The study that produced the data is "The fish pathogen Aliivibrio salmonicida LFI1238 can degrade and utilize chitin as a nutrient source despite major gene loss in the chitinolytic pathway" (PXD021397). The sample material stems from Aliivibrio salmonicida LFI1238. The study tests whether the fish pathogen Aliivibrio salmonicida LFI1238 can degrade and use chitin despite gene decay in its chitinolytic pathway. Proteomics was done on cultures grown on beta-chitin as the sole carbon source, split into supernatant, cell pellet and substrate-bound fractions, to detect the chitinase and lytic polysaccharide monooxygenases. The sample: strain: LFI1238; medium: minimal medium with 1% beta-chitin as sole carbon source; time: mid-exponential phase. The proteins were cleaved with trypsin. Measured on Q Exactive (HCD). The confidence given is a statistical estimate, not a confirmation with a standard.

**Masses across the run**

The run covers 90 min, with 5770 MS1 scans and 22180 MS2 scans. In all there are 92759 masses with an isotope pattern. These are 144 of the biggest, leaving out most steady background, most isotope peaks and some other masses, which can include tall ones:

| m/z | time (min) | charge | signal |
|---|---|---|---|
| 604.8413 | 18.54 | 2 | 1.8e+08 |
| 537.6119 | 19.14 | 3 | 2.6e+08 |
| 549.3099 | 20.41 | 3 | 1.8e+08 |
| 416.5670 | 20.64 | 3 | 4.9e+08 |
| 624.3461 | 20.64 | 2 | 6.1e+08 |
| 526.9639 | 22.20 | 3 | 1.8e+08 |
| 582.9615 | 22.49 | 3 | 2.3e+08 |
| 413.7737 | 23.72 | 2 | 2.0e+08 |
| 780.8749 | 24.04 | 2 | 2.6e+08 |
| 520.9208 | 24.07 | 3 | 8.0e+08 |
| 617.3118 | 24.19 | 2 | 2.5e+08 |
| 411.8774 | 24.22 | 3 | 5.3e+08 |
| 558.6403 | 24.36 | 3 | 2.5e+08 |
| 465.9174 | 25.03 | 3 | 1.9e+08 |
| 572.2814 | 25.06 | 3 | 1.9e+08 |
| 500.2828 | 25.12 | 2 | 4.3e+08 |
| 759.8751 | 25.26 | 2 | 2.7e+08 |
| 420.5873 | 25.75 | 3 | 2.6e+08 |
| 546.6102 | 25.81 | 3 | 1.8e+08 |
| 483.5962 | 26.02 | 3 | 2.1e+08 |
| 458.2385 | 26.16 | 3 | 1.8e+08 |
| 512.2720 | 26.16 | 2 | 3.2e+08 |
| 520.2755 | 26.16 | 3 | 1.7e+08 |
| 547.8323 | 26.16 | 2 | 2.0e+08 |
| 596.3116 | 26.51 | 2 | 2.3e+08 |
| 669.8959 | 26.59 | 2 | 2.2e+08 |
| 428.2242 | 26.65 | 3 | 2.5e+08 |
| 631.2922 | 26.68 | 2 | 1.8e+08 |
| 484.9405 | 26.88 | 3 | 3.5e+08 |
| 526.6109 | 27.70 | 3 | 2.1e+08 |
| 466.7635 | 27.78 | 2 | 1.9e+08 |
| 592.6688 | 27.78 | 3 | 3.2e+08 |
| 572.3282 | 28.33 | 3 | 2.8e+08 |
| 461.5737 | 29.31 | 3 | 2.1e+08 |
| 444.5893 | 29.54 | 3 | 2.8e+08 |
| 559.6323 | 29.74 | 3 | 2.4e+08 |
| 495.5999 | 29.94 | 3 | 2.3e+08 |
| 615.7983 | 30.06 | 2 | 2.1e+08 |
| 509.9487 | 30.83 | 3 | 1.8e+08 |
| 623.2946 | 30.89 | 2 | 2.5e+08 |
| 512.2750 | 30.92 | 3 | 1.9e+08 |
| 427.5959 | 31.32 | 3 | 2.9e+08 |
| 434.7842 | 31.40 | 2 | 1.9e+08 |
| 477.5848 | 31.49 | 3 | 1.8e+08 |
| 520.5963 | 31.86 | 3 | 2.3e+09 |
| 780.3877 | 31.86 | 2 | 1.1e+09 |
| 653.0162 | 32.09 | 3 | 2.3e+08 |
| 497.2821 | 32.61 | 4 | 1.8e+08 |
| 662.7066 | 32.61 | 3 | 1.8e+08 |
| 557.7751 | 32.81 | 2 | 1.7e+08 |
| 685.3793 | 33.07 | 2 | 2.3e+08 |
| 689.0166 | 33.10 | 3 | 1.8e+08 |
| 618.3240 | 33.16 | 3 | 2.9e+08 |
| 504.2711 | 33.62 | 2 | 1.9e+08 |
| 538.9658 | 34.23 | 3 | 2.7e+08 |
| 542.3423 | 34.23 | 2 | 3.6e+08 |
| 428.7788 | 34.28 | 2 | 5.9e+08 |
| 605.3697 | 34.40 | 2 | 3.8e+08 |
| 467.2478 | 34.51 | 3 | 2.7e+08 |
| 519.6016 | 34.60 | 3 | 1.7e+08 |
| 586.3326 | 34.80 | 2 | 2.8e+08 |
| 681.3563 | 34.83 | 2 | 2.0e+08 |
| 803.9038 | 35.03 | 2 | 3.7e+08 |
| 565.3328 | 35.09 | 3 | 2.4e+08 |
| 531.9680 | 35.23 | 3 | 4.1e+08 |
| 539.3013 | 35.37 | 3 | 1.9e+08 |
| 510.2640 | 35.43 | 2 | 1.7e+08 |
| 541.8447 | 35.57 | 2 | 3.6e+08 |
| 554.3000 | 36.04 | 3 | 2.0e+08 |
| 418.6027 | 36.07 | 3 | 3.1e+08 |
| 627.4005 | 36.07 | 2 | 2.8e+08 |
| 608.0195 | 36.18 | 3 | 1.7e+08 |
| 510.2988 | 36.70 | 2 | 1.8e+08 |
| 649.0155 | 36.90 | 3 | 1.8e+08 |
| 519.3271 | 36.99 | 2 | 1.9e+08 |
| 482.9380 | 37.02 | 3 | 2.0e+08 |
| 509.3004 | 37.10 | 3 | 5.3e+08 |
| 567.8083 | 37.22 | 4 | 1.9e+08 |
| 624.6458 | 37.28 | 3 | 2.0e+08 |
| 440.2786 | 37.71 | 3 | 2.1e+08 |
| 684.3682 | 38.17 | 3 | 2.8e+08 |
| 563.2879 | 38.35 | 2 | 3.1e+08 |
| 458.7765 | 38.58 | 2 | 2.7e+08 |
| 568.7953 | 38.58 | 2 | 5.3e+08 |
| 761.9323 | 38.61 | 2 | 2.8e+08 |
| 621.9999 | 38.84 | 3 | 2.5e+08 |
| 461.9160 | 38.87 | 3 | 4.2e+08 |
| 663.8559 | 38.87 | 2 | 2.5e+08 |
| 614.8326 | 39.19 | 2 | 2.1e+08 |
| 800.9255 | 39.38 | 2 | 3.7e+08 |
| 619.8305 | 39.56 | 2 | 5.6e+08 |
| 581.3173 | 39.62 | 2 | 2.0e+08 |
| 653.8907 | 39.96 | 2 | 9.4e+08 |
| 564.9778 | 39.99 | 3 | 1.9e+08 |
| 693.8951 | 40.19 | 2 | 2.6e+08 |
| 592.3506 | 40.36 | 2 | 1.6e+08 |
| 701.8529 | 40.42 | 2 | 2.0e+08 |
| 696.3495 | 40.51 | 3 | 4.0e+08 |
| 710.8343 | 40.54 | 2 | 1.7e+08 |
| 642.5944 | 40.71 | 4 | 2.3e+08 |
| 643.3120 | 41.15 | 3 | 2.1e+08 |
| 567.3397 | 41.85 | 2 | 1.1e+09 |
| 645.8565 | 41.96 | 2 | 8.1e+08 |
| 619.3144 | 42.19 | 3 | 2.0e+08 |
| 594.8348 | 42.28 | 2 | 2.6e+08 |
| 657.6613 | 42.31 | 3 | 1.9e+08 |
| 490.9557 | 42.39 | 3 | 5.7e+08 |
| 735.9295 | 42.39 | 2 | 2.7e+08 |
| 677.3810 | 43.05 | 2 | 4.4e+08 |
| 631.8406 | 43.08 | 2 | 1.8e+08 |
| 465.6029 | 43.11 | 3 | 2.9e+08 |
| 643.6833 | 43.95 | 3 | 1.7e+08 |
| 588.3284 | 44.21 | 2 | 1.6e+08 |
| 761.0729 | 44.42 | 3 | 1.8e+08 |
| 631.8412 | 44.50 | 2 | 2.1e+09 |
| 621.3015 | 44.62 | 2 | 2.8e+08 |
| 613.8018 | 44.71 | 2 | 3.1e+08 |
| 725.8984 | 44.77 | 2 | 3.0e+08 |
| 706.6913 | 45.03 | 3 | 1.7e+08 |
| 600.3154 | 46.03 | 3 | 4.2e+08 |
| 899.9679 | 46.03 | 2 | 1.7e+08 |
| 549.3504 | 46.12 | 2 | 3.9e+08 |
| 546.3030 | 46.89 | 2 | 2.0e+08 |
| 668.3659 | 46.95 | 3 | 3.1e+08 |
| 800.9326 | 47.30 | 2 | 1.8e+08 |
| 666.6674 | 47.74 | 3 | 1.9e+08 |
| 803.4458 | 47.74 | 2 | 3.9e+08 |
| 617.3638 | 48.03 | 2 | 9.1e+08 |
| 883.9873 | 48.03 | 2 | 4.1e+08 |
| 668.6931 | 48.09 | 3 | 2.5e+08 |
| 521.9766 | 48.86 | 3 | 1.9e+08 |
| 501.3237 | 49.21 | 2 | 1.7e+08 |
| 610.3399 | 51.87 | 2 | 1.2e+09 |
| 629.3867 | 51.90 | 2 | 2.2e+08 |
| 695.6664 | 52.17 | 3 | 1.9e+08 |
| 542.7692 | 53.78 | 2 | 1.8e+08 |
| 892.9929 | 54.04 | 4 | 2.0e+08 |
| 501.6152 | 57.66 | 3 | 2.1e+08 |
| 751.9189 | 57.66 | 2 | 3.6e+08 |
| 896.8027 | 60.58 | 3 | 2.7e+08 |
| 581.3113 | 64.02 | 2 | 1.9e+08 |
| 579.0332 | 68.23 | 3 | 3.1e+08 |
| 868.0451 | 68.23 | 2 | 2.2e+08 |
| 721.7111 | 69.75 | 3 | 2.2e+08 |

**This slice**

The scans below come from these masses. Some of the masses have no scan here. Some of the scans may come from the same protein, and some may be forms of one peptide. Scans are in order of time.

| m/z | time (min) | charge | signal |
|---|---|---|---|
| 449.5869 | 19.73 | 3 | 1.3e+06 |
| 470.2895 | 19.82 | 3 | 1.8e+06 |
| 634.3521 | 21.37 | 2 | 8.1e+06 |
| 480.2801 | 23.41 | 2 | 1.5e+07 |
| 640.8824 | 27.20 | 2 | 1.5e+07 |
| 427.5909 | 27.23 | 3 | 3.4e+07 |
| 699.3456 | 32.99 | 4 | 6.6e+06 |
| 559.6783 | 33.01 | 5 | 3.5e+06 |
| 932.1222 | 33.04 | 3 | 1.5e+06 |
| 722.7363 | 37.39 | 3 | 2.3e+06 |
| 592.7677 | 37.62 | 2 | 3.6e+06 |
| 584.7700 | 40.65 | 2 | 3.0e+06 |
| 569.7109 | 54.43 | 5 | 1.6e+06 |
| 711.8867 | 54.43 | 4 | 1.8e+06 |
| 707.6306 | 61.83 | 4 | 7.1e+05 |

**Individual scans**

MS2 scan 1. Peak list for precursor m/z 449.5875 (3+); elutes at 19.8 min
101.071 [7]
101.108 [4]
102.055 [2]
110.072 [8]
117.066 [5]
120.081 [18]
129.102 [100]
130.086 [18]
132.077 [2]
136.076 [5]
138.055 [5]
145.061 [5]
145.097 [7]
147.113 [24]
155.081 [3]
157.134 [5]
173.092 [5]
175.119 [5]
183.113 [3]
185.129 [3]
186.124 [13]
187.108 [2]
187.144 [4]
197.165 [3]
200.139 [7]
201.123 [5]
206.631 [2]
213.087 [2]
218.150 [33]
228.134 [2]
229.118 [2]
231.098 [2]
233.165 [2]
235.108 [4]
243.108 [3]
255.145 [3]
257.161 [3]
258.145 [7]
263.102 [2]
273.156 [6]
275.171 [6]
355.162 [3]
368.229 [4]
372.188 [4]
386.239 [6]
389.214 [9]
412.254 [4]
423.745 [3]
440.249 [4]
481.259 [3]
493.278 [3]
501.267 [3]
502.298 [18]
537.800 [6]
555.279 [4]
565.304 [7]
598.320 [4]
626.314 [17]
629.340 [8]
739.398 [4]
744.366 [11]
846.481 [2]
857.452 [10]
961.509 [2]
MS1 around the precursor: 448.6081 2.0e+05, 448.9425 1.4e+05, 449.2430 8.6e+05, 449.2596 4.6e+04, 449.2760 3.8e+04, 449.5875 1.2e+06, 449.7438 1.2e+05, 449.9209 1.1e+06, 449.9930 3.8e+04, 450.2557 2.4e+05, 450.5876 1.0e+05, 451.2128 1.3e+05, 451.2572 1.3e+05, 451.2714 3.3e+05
Candidate: SGKLDFLRPDAK (firm)
Peak annotations: 147.113 is y1 | 218.150 is y2 | 846.481 is y7 | 423.745 is y7^2 | 961.509 is y8 | 481.259 is y8^2 | 537.800 is y9^2 | 145.061 is b2 | 273.156 is b3 | 386.239 is b4 | 501.267 is b5 | 565.304 is b10^2 | 129.102 is y1-H2O | 130.086 is y1-NH3 | 200.139 is y2-H2O | 201.123 is y2-NH3 | 255.145 is b3-H2O | 368.229 is b4-H2O | 117.066 is a2 | 101.108 is Imm-K | 120.081 is Imm-F

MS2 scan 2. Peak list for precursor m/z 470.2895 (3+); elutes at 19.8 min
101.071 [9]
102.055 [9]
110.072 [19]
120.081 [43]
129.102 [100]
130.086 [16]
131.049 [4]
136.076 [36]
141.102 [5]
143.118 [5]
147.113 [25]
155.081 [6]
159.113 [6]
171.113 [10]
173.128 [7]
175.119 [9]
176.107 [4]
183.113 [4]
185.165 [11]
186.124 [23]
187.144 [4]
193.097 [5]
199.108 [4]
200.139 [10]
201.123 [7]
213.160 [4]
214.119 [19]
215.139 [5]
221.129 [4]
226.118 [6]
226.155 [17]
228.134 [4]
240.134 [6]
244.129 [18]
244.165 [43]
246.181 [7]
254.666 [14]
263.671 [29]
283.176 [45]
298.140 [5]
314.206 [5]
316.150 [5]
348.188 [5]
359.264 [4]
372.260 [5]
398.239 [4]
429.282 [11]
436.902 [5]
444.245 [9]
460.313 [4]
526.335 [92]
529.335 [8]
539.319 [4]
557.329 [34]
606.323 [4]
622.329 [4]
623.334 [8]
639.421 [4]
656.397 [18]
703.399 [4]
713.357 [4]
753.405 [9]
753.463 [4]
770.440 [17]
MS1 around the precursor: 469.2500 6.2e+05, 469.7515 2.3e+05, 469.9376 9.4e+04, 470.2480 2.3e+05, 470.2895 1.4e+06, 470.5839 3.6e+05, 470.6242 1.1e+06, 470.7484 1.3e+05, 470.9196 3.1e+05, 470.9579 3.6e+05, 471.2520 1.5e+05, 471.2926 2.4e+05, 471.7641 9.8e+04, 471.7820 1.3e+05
Candidate: KDSLIVNLPGKPK (firm)
Peak annotations: 147.113 is y1 | 244.165 is y2 | 372.260 is y3 | 429.282 is y4 | 526.335 is y5 | 263.671 is y5^2 | 639.421 is y6 | 753.463 is y7 | 244.129 is b2 | 444.245 is b4 | 557.329 is b5 | 656.397 is b6 | 770.440 is b7 | 129.102 is y1-H2O | 130.086 is y1-NH3 | 226.155 is y2-H2O | 226.118 is b2-H2O | 539.319 is b5-H2O | 529.335 is a5 | 283.176 is int. PGK | 298.140 is int. DSL-H2O | 314.206 is int. SLI | 316.150 is int. DSL

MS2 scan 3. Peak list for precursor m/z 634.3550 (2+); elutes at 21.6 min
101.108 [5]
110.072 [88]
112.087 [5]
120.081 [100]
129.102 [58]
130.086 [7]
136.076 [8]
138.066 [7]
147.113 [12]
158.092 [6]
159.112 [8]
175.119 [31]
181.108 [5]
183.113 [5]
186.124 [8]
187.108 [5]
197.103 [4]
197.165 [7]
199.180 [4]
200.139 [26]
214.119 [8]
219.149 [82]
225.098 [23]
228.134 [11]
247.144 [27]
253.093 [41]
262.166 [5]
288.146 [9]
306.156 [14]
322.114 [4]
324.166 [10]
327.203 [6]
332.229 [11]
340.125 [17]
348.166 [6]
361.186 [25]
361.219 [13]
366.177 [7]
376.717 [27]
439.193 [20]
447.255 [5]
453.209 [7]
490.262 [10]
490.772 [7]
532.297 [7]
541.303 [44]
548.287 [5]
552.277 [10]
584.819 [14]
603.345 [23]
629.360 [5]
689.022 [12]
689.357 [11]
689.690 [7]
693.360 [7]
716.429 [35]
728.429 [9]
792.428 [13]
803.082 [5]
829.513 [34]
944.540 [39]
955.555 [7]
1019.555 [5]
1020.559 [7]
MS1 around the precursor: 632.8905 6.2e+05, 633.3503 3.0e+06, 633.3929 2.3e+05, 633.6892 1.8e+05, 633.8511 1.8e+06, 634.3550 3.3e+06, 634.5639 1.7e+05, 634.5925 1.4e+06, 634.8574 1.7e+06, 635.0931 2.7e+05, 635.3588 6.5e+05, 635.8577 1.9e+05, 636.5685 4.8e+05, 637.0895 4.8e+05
Candidate: VSHDIIIESVR (firm)
Peak annotations: 175.119 is y1 | 361.219 is y3 | 490.262 is y4 | 603.345 is y5 | 716.429 is y6 | 829.513 is y7 | 944.540 is y8 | 541.303 is y9^2 | 584.819 is y10^2 | 187.108 is b2 | 324.166 is b3 | 439.193 is b4 | 552.277 is b5 | 158.092 is y1-NH3 | 532.297 is y9-H2O^2 | 306.156 is b3-H2O | 159.112 is a2 | 322.114 is int. SHD-H2O | 340.125 is int. SHD | 366.177 is int. HDI | 453.209 is int. SHDI | 110.072 is Imm-H | 112.087 is Imm-R-NH3
Probably co-isolated: FVNIVM[Oxidation]VDGKK (2+, m/z 633.35): 147.113 is y1 | 247.144 is b2 | 332.229 is y3 | 361.186 is b3 | 447.255 is y4 | 693.360 is y6 | 792.428 is y7 | 1019.555 is y9

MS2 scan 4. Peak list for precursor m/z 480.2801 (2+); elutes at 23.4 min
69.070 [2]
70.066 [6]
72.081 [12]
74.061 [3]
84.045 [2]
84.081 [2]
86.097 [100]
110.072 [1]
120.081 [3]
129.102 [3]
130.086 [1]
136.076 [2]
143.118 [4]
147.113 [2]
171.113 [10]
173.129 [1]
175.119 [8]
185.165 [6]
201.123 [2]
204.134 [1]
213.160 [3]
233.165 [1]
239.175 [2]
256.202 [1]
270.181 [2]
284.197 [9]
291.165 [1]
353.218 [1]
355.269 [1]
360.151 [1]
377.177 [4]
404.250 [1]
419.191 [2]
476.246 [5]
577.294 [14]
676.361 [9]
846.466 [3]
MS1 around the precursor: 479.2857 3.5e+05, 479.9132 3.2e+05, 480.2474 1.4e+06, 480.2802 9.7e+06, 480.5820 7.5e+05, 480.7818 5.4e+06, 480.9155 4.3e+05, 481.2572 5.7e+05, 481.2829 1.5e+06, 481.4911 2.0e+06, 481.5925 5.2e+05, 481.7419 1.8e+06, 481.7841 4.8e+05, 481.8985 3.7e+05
Candidate: IGIVTVSDR (firm)
Peak annotations: 175.119 is y1 | 377.177 is y3 | 476.246 is y4 | 577.294 is y5 | 676.361 is y6 | 846.466 is y8 | 171.113 is b2 | 284.197 is b3 | 360.151 is y3-NH3 | 143.118 is a2 | 256.202 is a3 | 173.129 is int. VT-CO | 185.165 is int. IV-CO | 201.123 is int. VT | 213.160 is int. IV | 270.181 is int. GIV | 72.081 is Imm-V | 74.061 is Imm-T | 86.097 is Imm-L/I

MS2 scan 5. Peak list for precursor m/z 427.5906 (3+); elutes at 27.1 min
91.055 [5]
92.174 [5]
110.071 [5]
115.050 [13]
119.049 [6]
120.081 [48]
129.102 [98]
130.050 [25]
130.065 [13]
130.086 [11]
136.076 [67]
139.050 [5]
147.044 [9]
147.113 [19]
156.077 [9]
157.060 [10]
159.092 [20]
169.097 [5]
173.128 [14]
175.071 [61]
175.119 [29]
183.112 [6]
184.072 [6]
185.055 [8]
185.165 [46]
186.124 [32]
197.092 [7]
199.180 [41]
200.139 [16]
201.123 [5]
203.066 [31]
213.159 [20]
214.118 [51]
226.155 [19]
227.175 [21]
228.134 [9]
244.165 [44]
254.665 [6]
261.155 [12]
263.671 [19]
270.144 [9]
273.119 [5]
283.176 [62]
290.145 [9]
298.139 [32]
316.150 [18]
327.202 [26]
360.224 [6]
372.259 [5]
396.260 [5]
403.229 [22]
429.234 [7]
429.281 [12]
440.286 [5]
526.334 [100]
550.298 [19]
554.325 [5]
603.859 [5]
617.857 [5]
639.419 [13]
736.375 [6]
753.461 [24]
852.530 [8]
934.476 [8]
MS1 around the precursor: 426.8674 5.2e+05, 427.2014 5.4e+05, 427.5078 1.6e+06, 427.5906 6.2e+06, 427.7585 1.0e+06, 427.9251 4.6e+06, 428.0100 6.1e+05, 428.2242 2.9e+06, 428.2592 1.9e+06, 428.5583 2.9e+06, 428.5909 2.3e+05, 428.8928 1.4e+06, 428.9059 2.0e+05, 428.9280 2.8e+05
Compared with scan 2, the neutral mass is about 128.10 Da lighter. The peaks in common include scan 2's y1, y2, y3, y4, y5, y5^2, y6 and y7. Moved by the same mass: scan 2's b4 to 316.150 (b3 here), b5 to 429.234 (b4 here).
Candidate: DSLIVNLPGKPK (firm)
Peak annotations: 147.113 is y1 | 244.165 is y2 | 372.259 is y3 | 429.281 is y4 | 526.334 is y5 | 263.671 is y5^2 | 639.419 is y6 | 753.461 is y7 | 852.530 is y8 | 203.066 is b2 | 316.150 is b3 | 429.234 is b4 | 129.102 is y1-H2O | 130.086 is y1-NH3 | 226.155 is y2-H2O | 185.055 is b2-H2O | 298.139 is b3-H2O | 175.071 is a2 | 283.176 is int. PGK | 327.202 is int. IVN | 396.260 is int. LPGK | 440.286 is int. LIVN
Probably co-isolated: YGKPTWFIDR (3+, m/z 428.22): 175.119 is y1 | 290.145 is y2 | 403.229 is y3 | 550.298 is y4 | 736.375 is y5 | 934.476 is y7

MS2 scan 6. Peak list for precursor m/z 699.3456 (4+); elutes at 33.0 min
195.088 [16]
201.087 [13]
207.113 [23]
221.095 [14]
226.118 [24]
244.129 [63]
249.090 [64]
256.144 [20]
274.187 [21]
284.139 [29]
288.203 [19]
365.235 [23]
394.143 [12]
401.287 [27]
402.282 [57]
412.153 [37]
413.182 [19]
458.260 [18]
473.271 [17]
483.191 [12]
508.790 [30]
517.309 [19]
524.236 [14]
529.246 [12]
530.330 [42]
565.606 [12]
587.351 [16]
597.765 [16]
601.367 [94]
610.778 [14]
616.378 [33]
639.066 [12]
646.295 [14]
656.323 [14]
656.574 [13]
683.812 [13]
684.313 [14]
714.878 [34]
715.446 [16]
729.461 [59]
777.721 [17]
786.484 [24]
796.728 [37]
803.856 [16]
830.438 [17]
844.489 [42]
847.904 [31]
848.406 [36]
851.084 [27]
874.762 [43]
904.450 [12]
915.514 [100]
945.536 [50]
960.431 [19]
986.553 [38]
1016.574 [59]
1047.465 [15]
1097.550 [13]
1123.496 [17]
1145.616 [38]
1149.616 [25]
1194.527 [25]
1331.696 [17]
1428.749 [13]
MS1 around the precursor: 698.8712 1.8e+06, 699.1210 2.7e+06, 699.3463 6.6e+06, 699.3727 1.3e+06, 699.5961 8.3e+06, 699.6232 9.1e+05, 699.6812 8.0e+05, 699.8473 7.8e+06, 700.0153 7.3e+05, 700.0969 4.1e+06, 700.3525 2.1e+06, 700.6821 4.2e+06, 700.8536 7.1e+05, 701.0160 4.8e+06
Candidate: TAAYGHFGREEFPWEATDKAEILR (firm)
Peak annotations: 288.203 is y2 | 401.287 is y3 | 530.330 is y4 | 601.367 is y5 | 729.461 is y6 | 365.235 is y6^2 | 844.489 is y7 | 945.536 is y8 | 473.271 is y8^2 | 1016.574 is y9 | 508.790 is y9^2 | 1145.616 is y10 | 1331.696 is y11 | 1428.749 is y12 | 714.878 is y12^2 | 1097.550 is y18^2 | 777.721 is y19^3 | 796.728 is y20^3 | 851.084 is y21^3 | 874.762 is y22^3 | 656.323 is y22^4 | 244.129 is b3 | 683.812 is b12^2 | 226.118 is b3-H2O | 195.088 is int. GH | 201.087 is int. EA | 256.144 is int. PW-CO | 284.139 is int. PW | 413.182 is int. PWE | 656.574 is y22^4 13C | 684.313 is b12^2 13C
Probably co-isolated: M[Oxidation]TYAPVTDVLSGK (2+, m/z 699.35): 249.090 is b2 | 412.153 is b3 | 483.191 is b4 | 915.514 is y9 | 986.553 is y10 | 1149.616 is y11

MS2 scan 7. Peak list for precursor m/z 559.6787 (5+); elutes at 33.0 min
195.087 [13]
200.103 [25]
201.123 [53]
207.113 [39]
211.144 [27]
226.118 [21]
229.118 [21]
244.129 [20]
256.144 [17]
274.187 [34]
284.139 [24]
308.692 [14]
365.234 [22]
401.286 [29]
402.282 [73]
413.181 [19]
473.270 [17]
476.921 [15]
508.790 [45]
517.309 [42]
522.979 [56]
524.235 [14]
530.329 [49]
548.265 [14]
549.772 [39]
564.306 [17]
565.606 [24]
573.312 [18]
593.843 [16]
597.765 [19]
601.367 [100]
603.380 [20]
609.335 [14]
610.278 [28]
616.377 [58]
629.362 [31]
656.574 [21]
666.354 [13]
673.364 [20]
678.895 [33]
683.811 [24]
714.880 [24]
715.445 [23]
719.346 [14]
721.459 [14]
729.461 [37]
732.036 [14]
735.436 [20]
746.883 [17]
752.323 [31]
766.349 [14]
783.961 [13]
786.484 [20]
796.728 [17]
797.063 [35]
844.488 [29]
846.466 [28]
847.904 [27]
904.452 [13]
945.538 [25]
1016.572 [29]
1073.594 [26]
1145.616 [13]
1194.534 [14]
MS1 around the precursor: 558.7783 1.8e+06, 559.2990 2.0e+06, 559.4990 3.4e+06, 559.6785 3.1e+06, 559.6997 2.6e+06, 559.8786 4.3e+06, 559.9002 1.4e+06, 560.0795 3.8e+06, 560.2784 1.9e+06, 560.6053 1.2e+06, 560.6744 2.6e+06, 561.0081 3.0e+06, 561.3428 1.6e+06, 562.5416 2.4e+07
Same neutral mass as scan 6, at another charge and at about the same time. Shared peaks include scan 6's y7, y8, y8^2, y9, y9^2, y10, y12^2 and y20^3.
Candidate: TAAYGHFGREEFPWEATDKAEILR (firm)
Peak annotations: 401.286 is y3 | 530.329 is y4 | 601.367 is y5 | 729.461 is y6 | 365.234 is y6^2 | 844.488 is y7 | 945.538 is y8 | 473.270 is y8^2 | 1016.572 is y9 | 508.790 is y9^2 | 1145.616 is y10 | 573.312 is y10^2 | 666.354 is y11^2 | 714.880 is y12^2 | 476.921 is y12^3 | 732.036 is y18^3 | 796.728 is y20^3 | 244.129 is b3 | 610.278 is b11^2 | 683.811 is b12^2 | 564.306 is y10-H2O^2 | 226.118 is b3-H2O | 413.181 is int. PWE | 797.063 is y20^3 13C

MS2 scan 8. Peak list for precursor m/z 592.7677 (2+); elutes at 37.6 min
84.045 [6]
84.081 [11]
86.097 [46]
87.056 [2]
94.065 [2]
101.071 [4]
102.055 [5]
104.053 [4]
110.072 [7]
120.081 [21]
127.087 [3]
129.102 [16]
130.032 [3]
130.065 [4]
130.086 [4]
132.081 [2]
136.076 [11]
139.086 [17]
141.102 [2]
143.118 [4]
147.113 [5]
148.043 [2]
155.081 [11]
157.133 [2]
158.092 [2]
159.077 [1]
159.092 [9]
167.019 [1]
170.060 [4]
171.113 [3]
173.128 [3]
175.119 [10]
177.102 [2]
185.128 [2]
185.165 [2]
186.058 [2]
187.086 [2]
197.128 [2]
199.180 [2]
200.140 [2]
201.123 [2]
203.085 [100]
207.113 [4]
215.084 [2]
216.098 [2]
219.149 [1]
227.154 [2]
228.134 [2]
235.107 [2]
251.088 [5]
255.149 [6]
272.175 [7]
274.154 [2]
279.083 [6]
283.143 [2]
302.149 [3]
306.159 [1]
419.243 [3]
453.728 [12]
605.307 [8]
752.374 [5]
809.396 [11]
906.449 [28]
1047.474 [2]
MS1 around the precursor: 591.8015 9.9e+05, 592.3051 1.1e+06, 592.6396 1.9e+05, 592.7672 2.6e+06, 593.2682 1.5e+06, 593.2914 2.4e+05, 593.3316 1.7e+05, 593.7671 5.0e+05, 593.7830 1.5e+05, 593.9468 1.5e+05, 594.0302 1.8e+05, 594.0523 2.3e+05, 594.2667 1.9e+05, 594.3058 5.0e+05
Candidate: M[Oxidation]MPGFGELMR (good); else MM[Oxidation]PGFGELMR (speculative)
The doubt is over which residue is modified.
Peak annotations, taking the likeliest candidate: 175.119 is y1 | 306.159 is y2 | 419.243 is y3 | 605.307 is y5 | 752.374 is y6 | 809.396 is y7 | 906.449 is y8 | 453.728 is y8^2 | 279.083 is b2 | 158.092 is y1-NH3 | 215.084 is b2-CH4SO | 251.088 is a2 | 302.149 is int. PGF | 84.045 is Imm-E-H2O | 86.097 is Imm-L/I | 102.055 is Imm-E | 104.053 is Imm-M | 120.081 is Imm-F

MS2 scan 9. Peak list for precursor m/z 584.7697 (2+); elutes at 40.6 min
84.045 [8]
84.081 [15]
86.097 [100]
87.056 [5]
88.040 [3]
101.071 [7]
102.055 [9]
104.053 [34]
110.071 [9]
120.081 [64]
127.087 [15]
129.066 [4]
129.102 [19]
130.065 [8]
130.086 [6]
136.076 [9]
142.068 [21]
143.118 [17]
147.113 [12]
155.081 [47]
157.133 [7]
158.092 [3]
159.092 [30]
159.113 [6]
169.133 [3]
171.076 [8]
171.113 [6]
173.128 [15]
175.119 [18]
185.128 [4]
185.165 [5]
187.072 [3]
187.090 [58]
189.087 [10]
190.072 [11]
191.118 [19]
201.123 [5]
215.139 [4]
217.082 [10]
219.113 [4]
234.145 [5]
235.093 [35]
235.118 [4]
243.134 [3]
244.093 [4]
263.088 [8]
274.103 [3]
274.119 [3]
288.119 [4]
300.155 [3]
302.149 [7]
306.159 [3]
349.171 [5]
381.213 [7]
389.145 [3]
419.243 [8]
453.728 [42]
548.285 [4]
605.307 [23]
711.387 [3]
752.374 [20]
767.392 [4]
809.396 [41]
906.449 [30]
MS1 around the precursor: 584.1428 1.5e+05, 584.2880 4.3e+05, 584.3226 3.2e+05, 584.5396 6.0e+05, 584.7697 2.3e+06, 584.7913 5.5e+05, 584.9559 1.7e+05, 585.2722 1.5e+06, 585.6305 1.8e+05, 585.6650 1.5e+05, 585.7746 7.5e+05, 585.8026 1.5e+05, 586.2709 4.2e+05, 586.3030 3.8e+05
Against scan 8, the neutral mass is about 16.00 Da lighter. Recurring here: scan 8's y1, y2, y3, y5, y6, y7, y8 and y8^2. Moved by the same mass: that scan's b2 to 263.088.
Candidate: MMPGFGELMR (firm)
Peak annotations: 175.119 is y1 | 306.159 is y2 | 419.243 is y3 | 548.285 is y4 | 605.307 is y5 | 752.374 is y6 | 809.396 is y7 | 906.449 is y8 | 453.728 is y8^2 | 263.088 is b2 | 158.092 is y1-NH3 | 235.093 is a2 | 127.087 is int. PG-CO | 155.081 is int. PG | 187.072 is int. GE | 215.139 is int. EL-CO | 243.134 is int. EL | 300.155 is int. GEL | 302.149 is int. PGF | 84.045 is Imm-E-H2O | 86.097 is Imm-L/I | 102.055 is Imm-E | 104.053 is Imm-M | 120.081 is Imm-F

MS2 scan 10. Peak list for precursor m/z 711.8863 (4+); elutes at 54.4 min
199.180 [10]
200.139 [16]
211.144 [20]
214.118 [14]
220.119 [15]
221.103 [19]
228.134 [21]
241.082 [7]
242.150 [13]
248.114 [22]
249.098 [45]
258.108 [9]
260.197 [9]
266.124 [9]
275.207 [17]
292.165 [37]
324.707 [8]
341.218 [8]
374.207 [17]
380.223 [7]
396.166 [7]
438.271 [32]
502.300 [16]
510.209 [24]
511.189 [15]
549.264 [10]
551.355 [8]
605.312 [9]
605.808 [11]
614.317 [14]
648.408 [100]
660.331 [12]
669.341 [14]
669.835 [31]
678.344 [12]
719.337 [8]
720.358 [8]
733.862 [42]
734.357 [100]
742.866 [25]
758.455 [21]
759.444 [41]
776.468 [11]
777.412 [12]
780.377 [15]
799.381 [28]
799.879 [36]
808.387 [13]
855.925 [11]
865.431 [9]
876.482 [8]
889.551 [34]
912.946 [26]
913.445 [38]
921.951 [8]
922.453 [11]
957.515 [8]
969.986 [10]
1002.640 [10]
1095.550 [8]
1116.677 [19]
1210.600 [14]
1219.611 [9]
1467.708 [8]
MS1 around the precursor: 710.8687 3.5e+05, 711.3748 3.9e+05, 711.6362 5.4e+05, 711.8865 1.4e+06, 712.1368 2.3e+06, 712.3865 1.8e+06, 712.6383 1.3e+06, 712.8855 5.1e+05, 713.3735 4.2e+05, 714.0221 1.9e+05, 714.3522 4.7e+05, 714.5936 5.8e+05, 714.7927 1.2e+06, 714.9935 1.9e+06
Candidate: QHFDLRPYGLQEMLNLLQPIYKK (firm)
Peak annotations: 275.207 is y2 | 438.271 is y3 | 551.355 is y4 | 648.408 is y5 | 324.707 is y5^2 | 776.468 is y6 | 889.551 is y7 | 1002.640 is y8 | 1116.677 is y9 | 266.124 is b2 | 614.317 is b10^2 | 678.344 is b11^2 | 742.866 is b12^2 | 808.387 is b13^2 | 921.951 is b15^2 | 759.444 is y6-NH3 | 380.223 is y6-NH3^2 | 248.114 is b2-H2O | 249.098 is b2-NH3 | 396.166 is b3-NH3 | 510.209 is b4-H2O | 511.189 is b4-NH3 | 780.377 is b6-NH3 | 549.264 is b9-NH3^2 | 1210.600 is b10-NH3 | 605.312 is b10-H2O^2 | 605.808 is b10-NH3^2 | 669.341 is b11-H2O^2 | 669.835 is b11-NH3^2 | 1467.708 is b12-NH3 | 733.862 is b12-H2O^2 | 734.357 is b12-NH3^2 | 799.381 is b13-H2O^2 | 799.879 is b13-NH3^2 | 855.925 is b14-H2O^2 | 912.946 is b15-H2O^2 | 913.445 is b15-NH3^2 | 969.986 is b16-NH3^2 | 200.139 is int. LN-CO | 211.144 is int. PI | 228.134 is int. LN | 242.150 is int. LQ | 258.108 is int. QE | 292.165 is int. YK | 341.218 is int. LNL | 374.207 is int. PIY | 502.300 is int. PIYK | 922.453 is b15^2 13C

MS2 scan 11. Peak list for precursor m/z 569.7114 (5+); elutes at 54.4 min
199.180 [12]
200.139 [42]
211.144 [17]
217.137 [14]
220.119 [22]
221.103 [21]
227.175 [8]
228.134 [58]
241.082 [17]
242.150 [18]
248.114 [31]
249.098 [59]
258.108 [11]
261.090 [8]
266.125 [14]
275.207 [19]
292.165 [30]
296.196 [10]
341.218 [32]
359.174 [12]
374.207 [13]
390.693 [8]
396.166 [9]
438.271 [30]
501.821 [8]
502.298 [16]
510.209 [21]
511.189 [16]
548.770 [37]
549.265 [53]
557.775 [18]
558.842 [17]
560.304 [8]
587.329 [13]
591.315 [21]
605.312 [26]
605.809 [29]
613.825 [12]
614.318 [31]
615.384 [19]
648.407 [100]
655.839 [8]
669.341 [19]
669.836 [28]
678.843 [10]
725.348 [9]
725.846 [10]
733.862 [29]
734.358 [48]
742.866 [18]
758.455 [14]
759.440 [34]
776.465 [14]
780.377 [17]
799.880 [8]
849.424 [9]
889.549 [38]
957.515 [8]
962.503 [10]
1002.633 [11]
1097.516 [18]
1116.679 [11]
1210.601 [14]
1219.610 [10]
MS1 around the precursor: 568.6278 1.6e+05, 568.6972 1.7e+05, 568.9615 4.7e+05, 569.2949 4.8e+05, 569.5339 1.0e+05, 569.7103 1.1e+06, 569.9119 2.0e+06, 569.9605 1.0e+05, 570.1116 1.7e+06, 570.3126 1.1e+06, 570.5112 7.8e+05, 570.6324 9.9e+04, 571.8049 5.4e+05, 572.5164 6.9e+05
Same neutral mass as scan 10, at another charge and at about the same time. The peaks in common include scan 10's b12^2, y2, y3, y5, y6, y7, y8 and y9.
Candidate: QHFDLRPYGLQEMLNLLQPIYKK (firm)
Peak annotations: 275.207 is y2 | 438.271 is y3 | 648.407 is y5 | 776.465 is y6 | 889.549 is y7 | 1002.633 is y8 | 501.821 is y8^2 | 1116.679 is y9 | 558.842 is y9^2 | 615.384 is y10^2 | 266.125 is b2 | 557.775 is b9^2 | 614.318 is b10^2 | 742.866 is b12^2 | 759.440 is y6-NH3 | 248.114 is b2-H2O | 249.098 is b2-NH3 | 396.166 is b3-NH3 | 510.209 is b4-H2O | 511.189 is b4-NH3 | 780.377 is b6-NH3 | 390.693 is b6-NH3^2 | 1097.516 is b9-NH3 | 548.770 is b9-H2O^2 | 549.265 is b9-NH3^2 | 1210.601 is b10-NH3 | 605.312 is b10-H2O^2 | 605.809 is b10-NH3^2 | 669.341 is b11-H2O^2 | 669.836 is b11-NH3^2 | 733.862 is b12-H2O^2 | 734.358 is b12-NH3^2 | 799.880 is b13-NH3^2 | 199.180 is int. LL-CO | 200.139 is int. LN-CO | 211.144 is int. PI | 227.175 is int. LL | 228.134 is int. LN | 242.150 is int. LQ | 258.108 is int. QE | 261.090 is int. EM | 292.165 is int. YK | 341.218 is int. LNL | 359.174 is int. MLN | 374.207 is int. PIY | 502.298 is int. PIYK

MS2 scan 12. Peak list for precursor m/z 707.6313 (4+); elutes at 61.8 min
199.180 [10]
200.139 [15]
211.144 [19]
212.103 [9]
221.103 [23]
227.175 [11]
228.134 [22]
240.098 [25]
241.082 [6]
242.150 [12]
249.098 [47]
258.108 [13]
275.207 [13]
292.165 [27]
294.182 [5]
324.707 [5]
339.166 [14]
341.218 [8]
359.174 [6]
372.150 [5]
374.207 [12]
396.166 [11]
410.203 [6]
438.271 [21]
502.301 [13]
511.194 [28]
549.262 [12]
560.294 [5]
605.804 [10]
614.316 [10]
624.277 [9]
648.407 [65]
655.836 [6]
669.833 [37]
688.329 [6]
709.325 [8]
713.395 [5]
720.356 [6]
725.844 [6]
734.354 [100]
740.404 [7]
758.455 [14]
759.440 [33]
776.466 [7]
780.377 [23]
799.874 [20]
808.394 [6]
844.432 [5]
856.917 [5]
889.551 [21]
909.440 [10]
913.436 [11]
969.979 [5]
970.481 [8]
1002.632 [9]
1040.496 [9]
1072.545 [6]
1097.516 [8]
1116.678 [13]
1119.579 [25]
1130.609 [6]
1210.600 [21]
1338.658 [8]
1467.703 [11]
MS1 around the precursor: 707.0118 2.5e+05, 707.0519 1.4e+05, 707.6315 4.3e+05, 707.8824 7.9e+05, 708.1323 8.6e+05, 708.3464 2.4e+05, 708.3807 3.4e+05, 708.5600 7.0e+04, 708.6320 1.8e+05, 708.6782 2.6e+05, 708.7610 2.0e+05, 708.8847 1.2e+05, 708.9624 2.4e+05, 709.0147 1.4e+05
Relative to scan 10, the neutral mass is about 17.02 Da lighter. The peaks in common include that scan's y2, y3, y5, y5^2, y6, y7, y8 and y9. Shifted by that mass, divided by the ion's charge: that scan's b2 to 249.098, b10^2 to 605.804, b11^2 to 669.833, b12^2 to 734.354, b13^2 to 799.874.
Candidate: [Gln->pyro-Glu]-QHFDLRPYGLQEMLNLLQPIYKK (firm)
Peak annotations: 275.207 is y2 | 438.271 is y3 | 648.407 is y5 | 324.707 is y5^2 | 776.466 is y6 | 889.551 is y7 | 1002.632 is y8 | 1116.678 is y9 | 249.098 is b2 | 396.166 is b3 | 511.194 is b4 | 624.277 is b5 | 780.377 is b6 | 1040.496 is b8 | 1097.516 is b9 | 549.262 is b9^2 | 1210.600 is b10 | 605.804 is b10^2 | 1338.658 is b11 | 669.833 is b11^2 | 1467.703 is b12 | 734.354 is b12^2 | 799.874 is b13^2 | 913.436 is b15^2 | 969.979 is b16^2 | 759.440 is y6-NH3 | 725.844 is b12-NH3^2 | 221.103 is a2 | 199.180 is int. LL-CO | 200.139 is int. LN-CO | 211.144 is int. PI | 227.175 is int. LL | 228.134 is int. LN | 240.098 is int. QE-H2O | 242.150 is int. LQ | 258.108 is int. QE | 292.165 is int. YK | 341.218 is int. LNL | 359.174 is int. MLN | 374.207 is int. PIY | 502.301 is int. PIYK | 688.329 is int. PYGLQE | 970.481 is b16^2 13C

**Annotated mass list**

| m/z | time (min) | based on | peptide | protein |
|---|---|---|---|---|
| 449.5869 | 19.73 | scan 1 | SGKLDFLRPDAK | metK |
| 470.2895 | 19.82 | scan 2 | KDSLIVNLPGKPK | mog |
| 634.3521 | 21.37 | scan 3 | VSHDIIIESVR | metK |
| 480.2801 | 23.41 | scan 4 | IGIVTVSDR | mog |
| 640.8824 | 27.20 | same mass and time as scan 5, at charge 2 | DSLIVNLPGKPK | mog |
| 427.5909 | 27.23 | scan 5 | DSLIVNLPGKPK | mog |
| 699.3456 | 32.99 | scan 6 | TAAYGHFGREEFPWEATDKAEILR | metK |
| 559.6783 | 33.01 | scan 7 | TAAYGHFGREEFPWEATDKAEILR | metK |
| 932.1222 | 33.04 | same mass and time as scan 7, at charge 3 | TAAYGHFGREEFPWEATDKAEILR | metK |
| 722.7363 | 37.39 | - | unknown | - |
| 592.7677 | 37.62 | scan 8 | M[Oxidation]MPGFGELMR (site uncertain) | mog |
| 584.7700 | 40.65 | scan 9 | MMPGFGELMR | mog |
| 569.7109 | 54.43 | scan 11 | QHFDLRPYGLQEMLNLLQPIYKK | metK |
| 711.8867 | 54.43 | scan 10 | QHFDLRPYGLQEMLNLLQPIYKK | metK |
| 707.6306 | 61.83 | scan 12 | [Gln->pyro-Glu]-QHFDLRPYGLQEMLNLLQPIYKK | metK |

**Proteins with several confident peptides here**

- Scans 1, 3, 6, 7, 10, 11 and 12: 4 peptides of S-adenosylmethionine synthase (metK, B6EMV8). These scans cover residues 155-166 and 321-378 of its 384 residues.
- Scans 2, 4, 5, 8 and 9: 4 peptides of Molybdopterin adenylyltransferase (mog, B6ERR6). These scans cover residues 7-15, 96-105 and 126-138 of its 178 residues.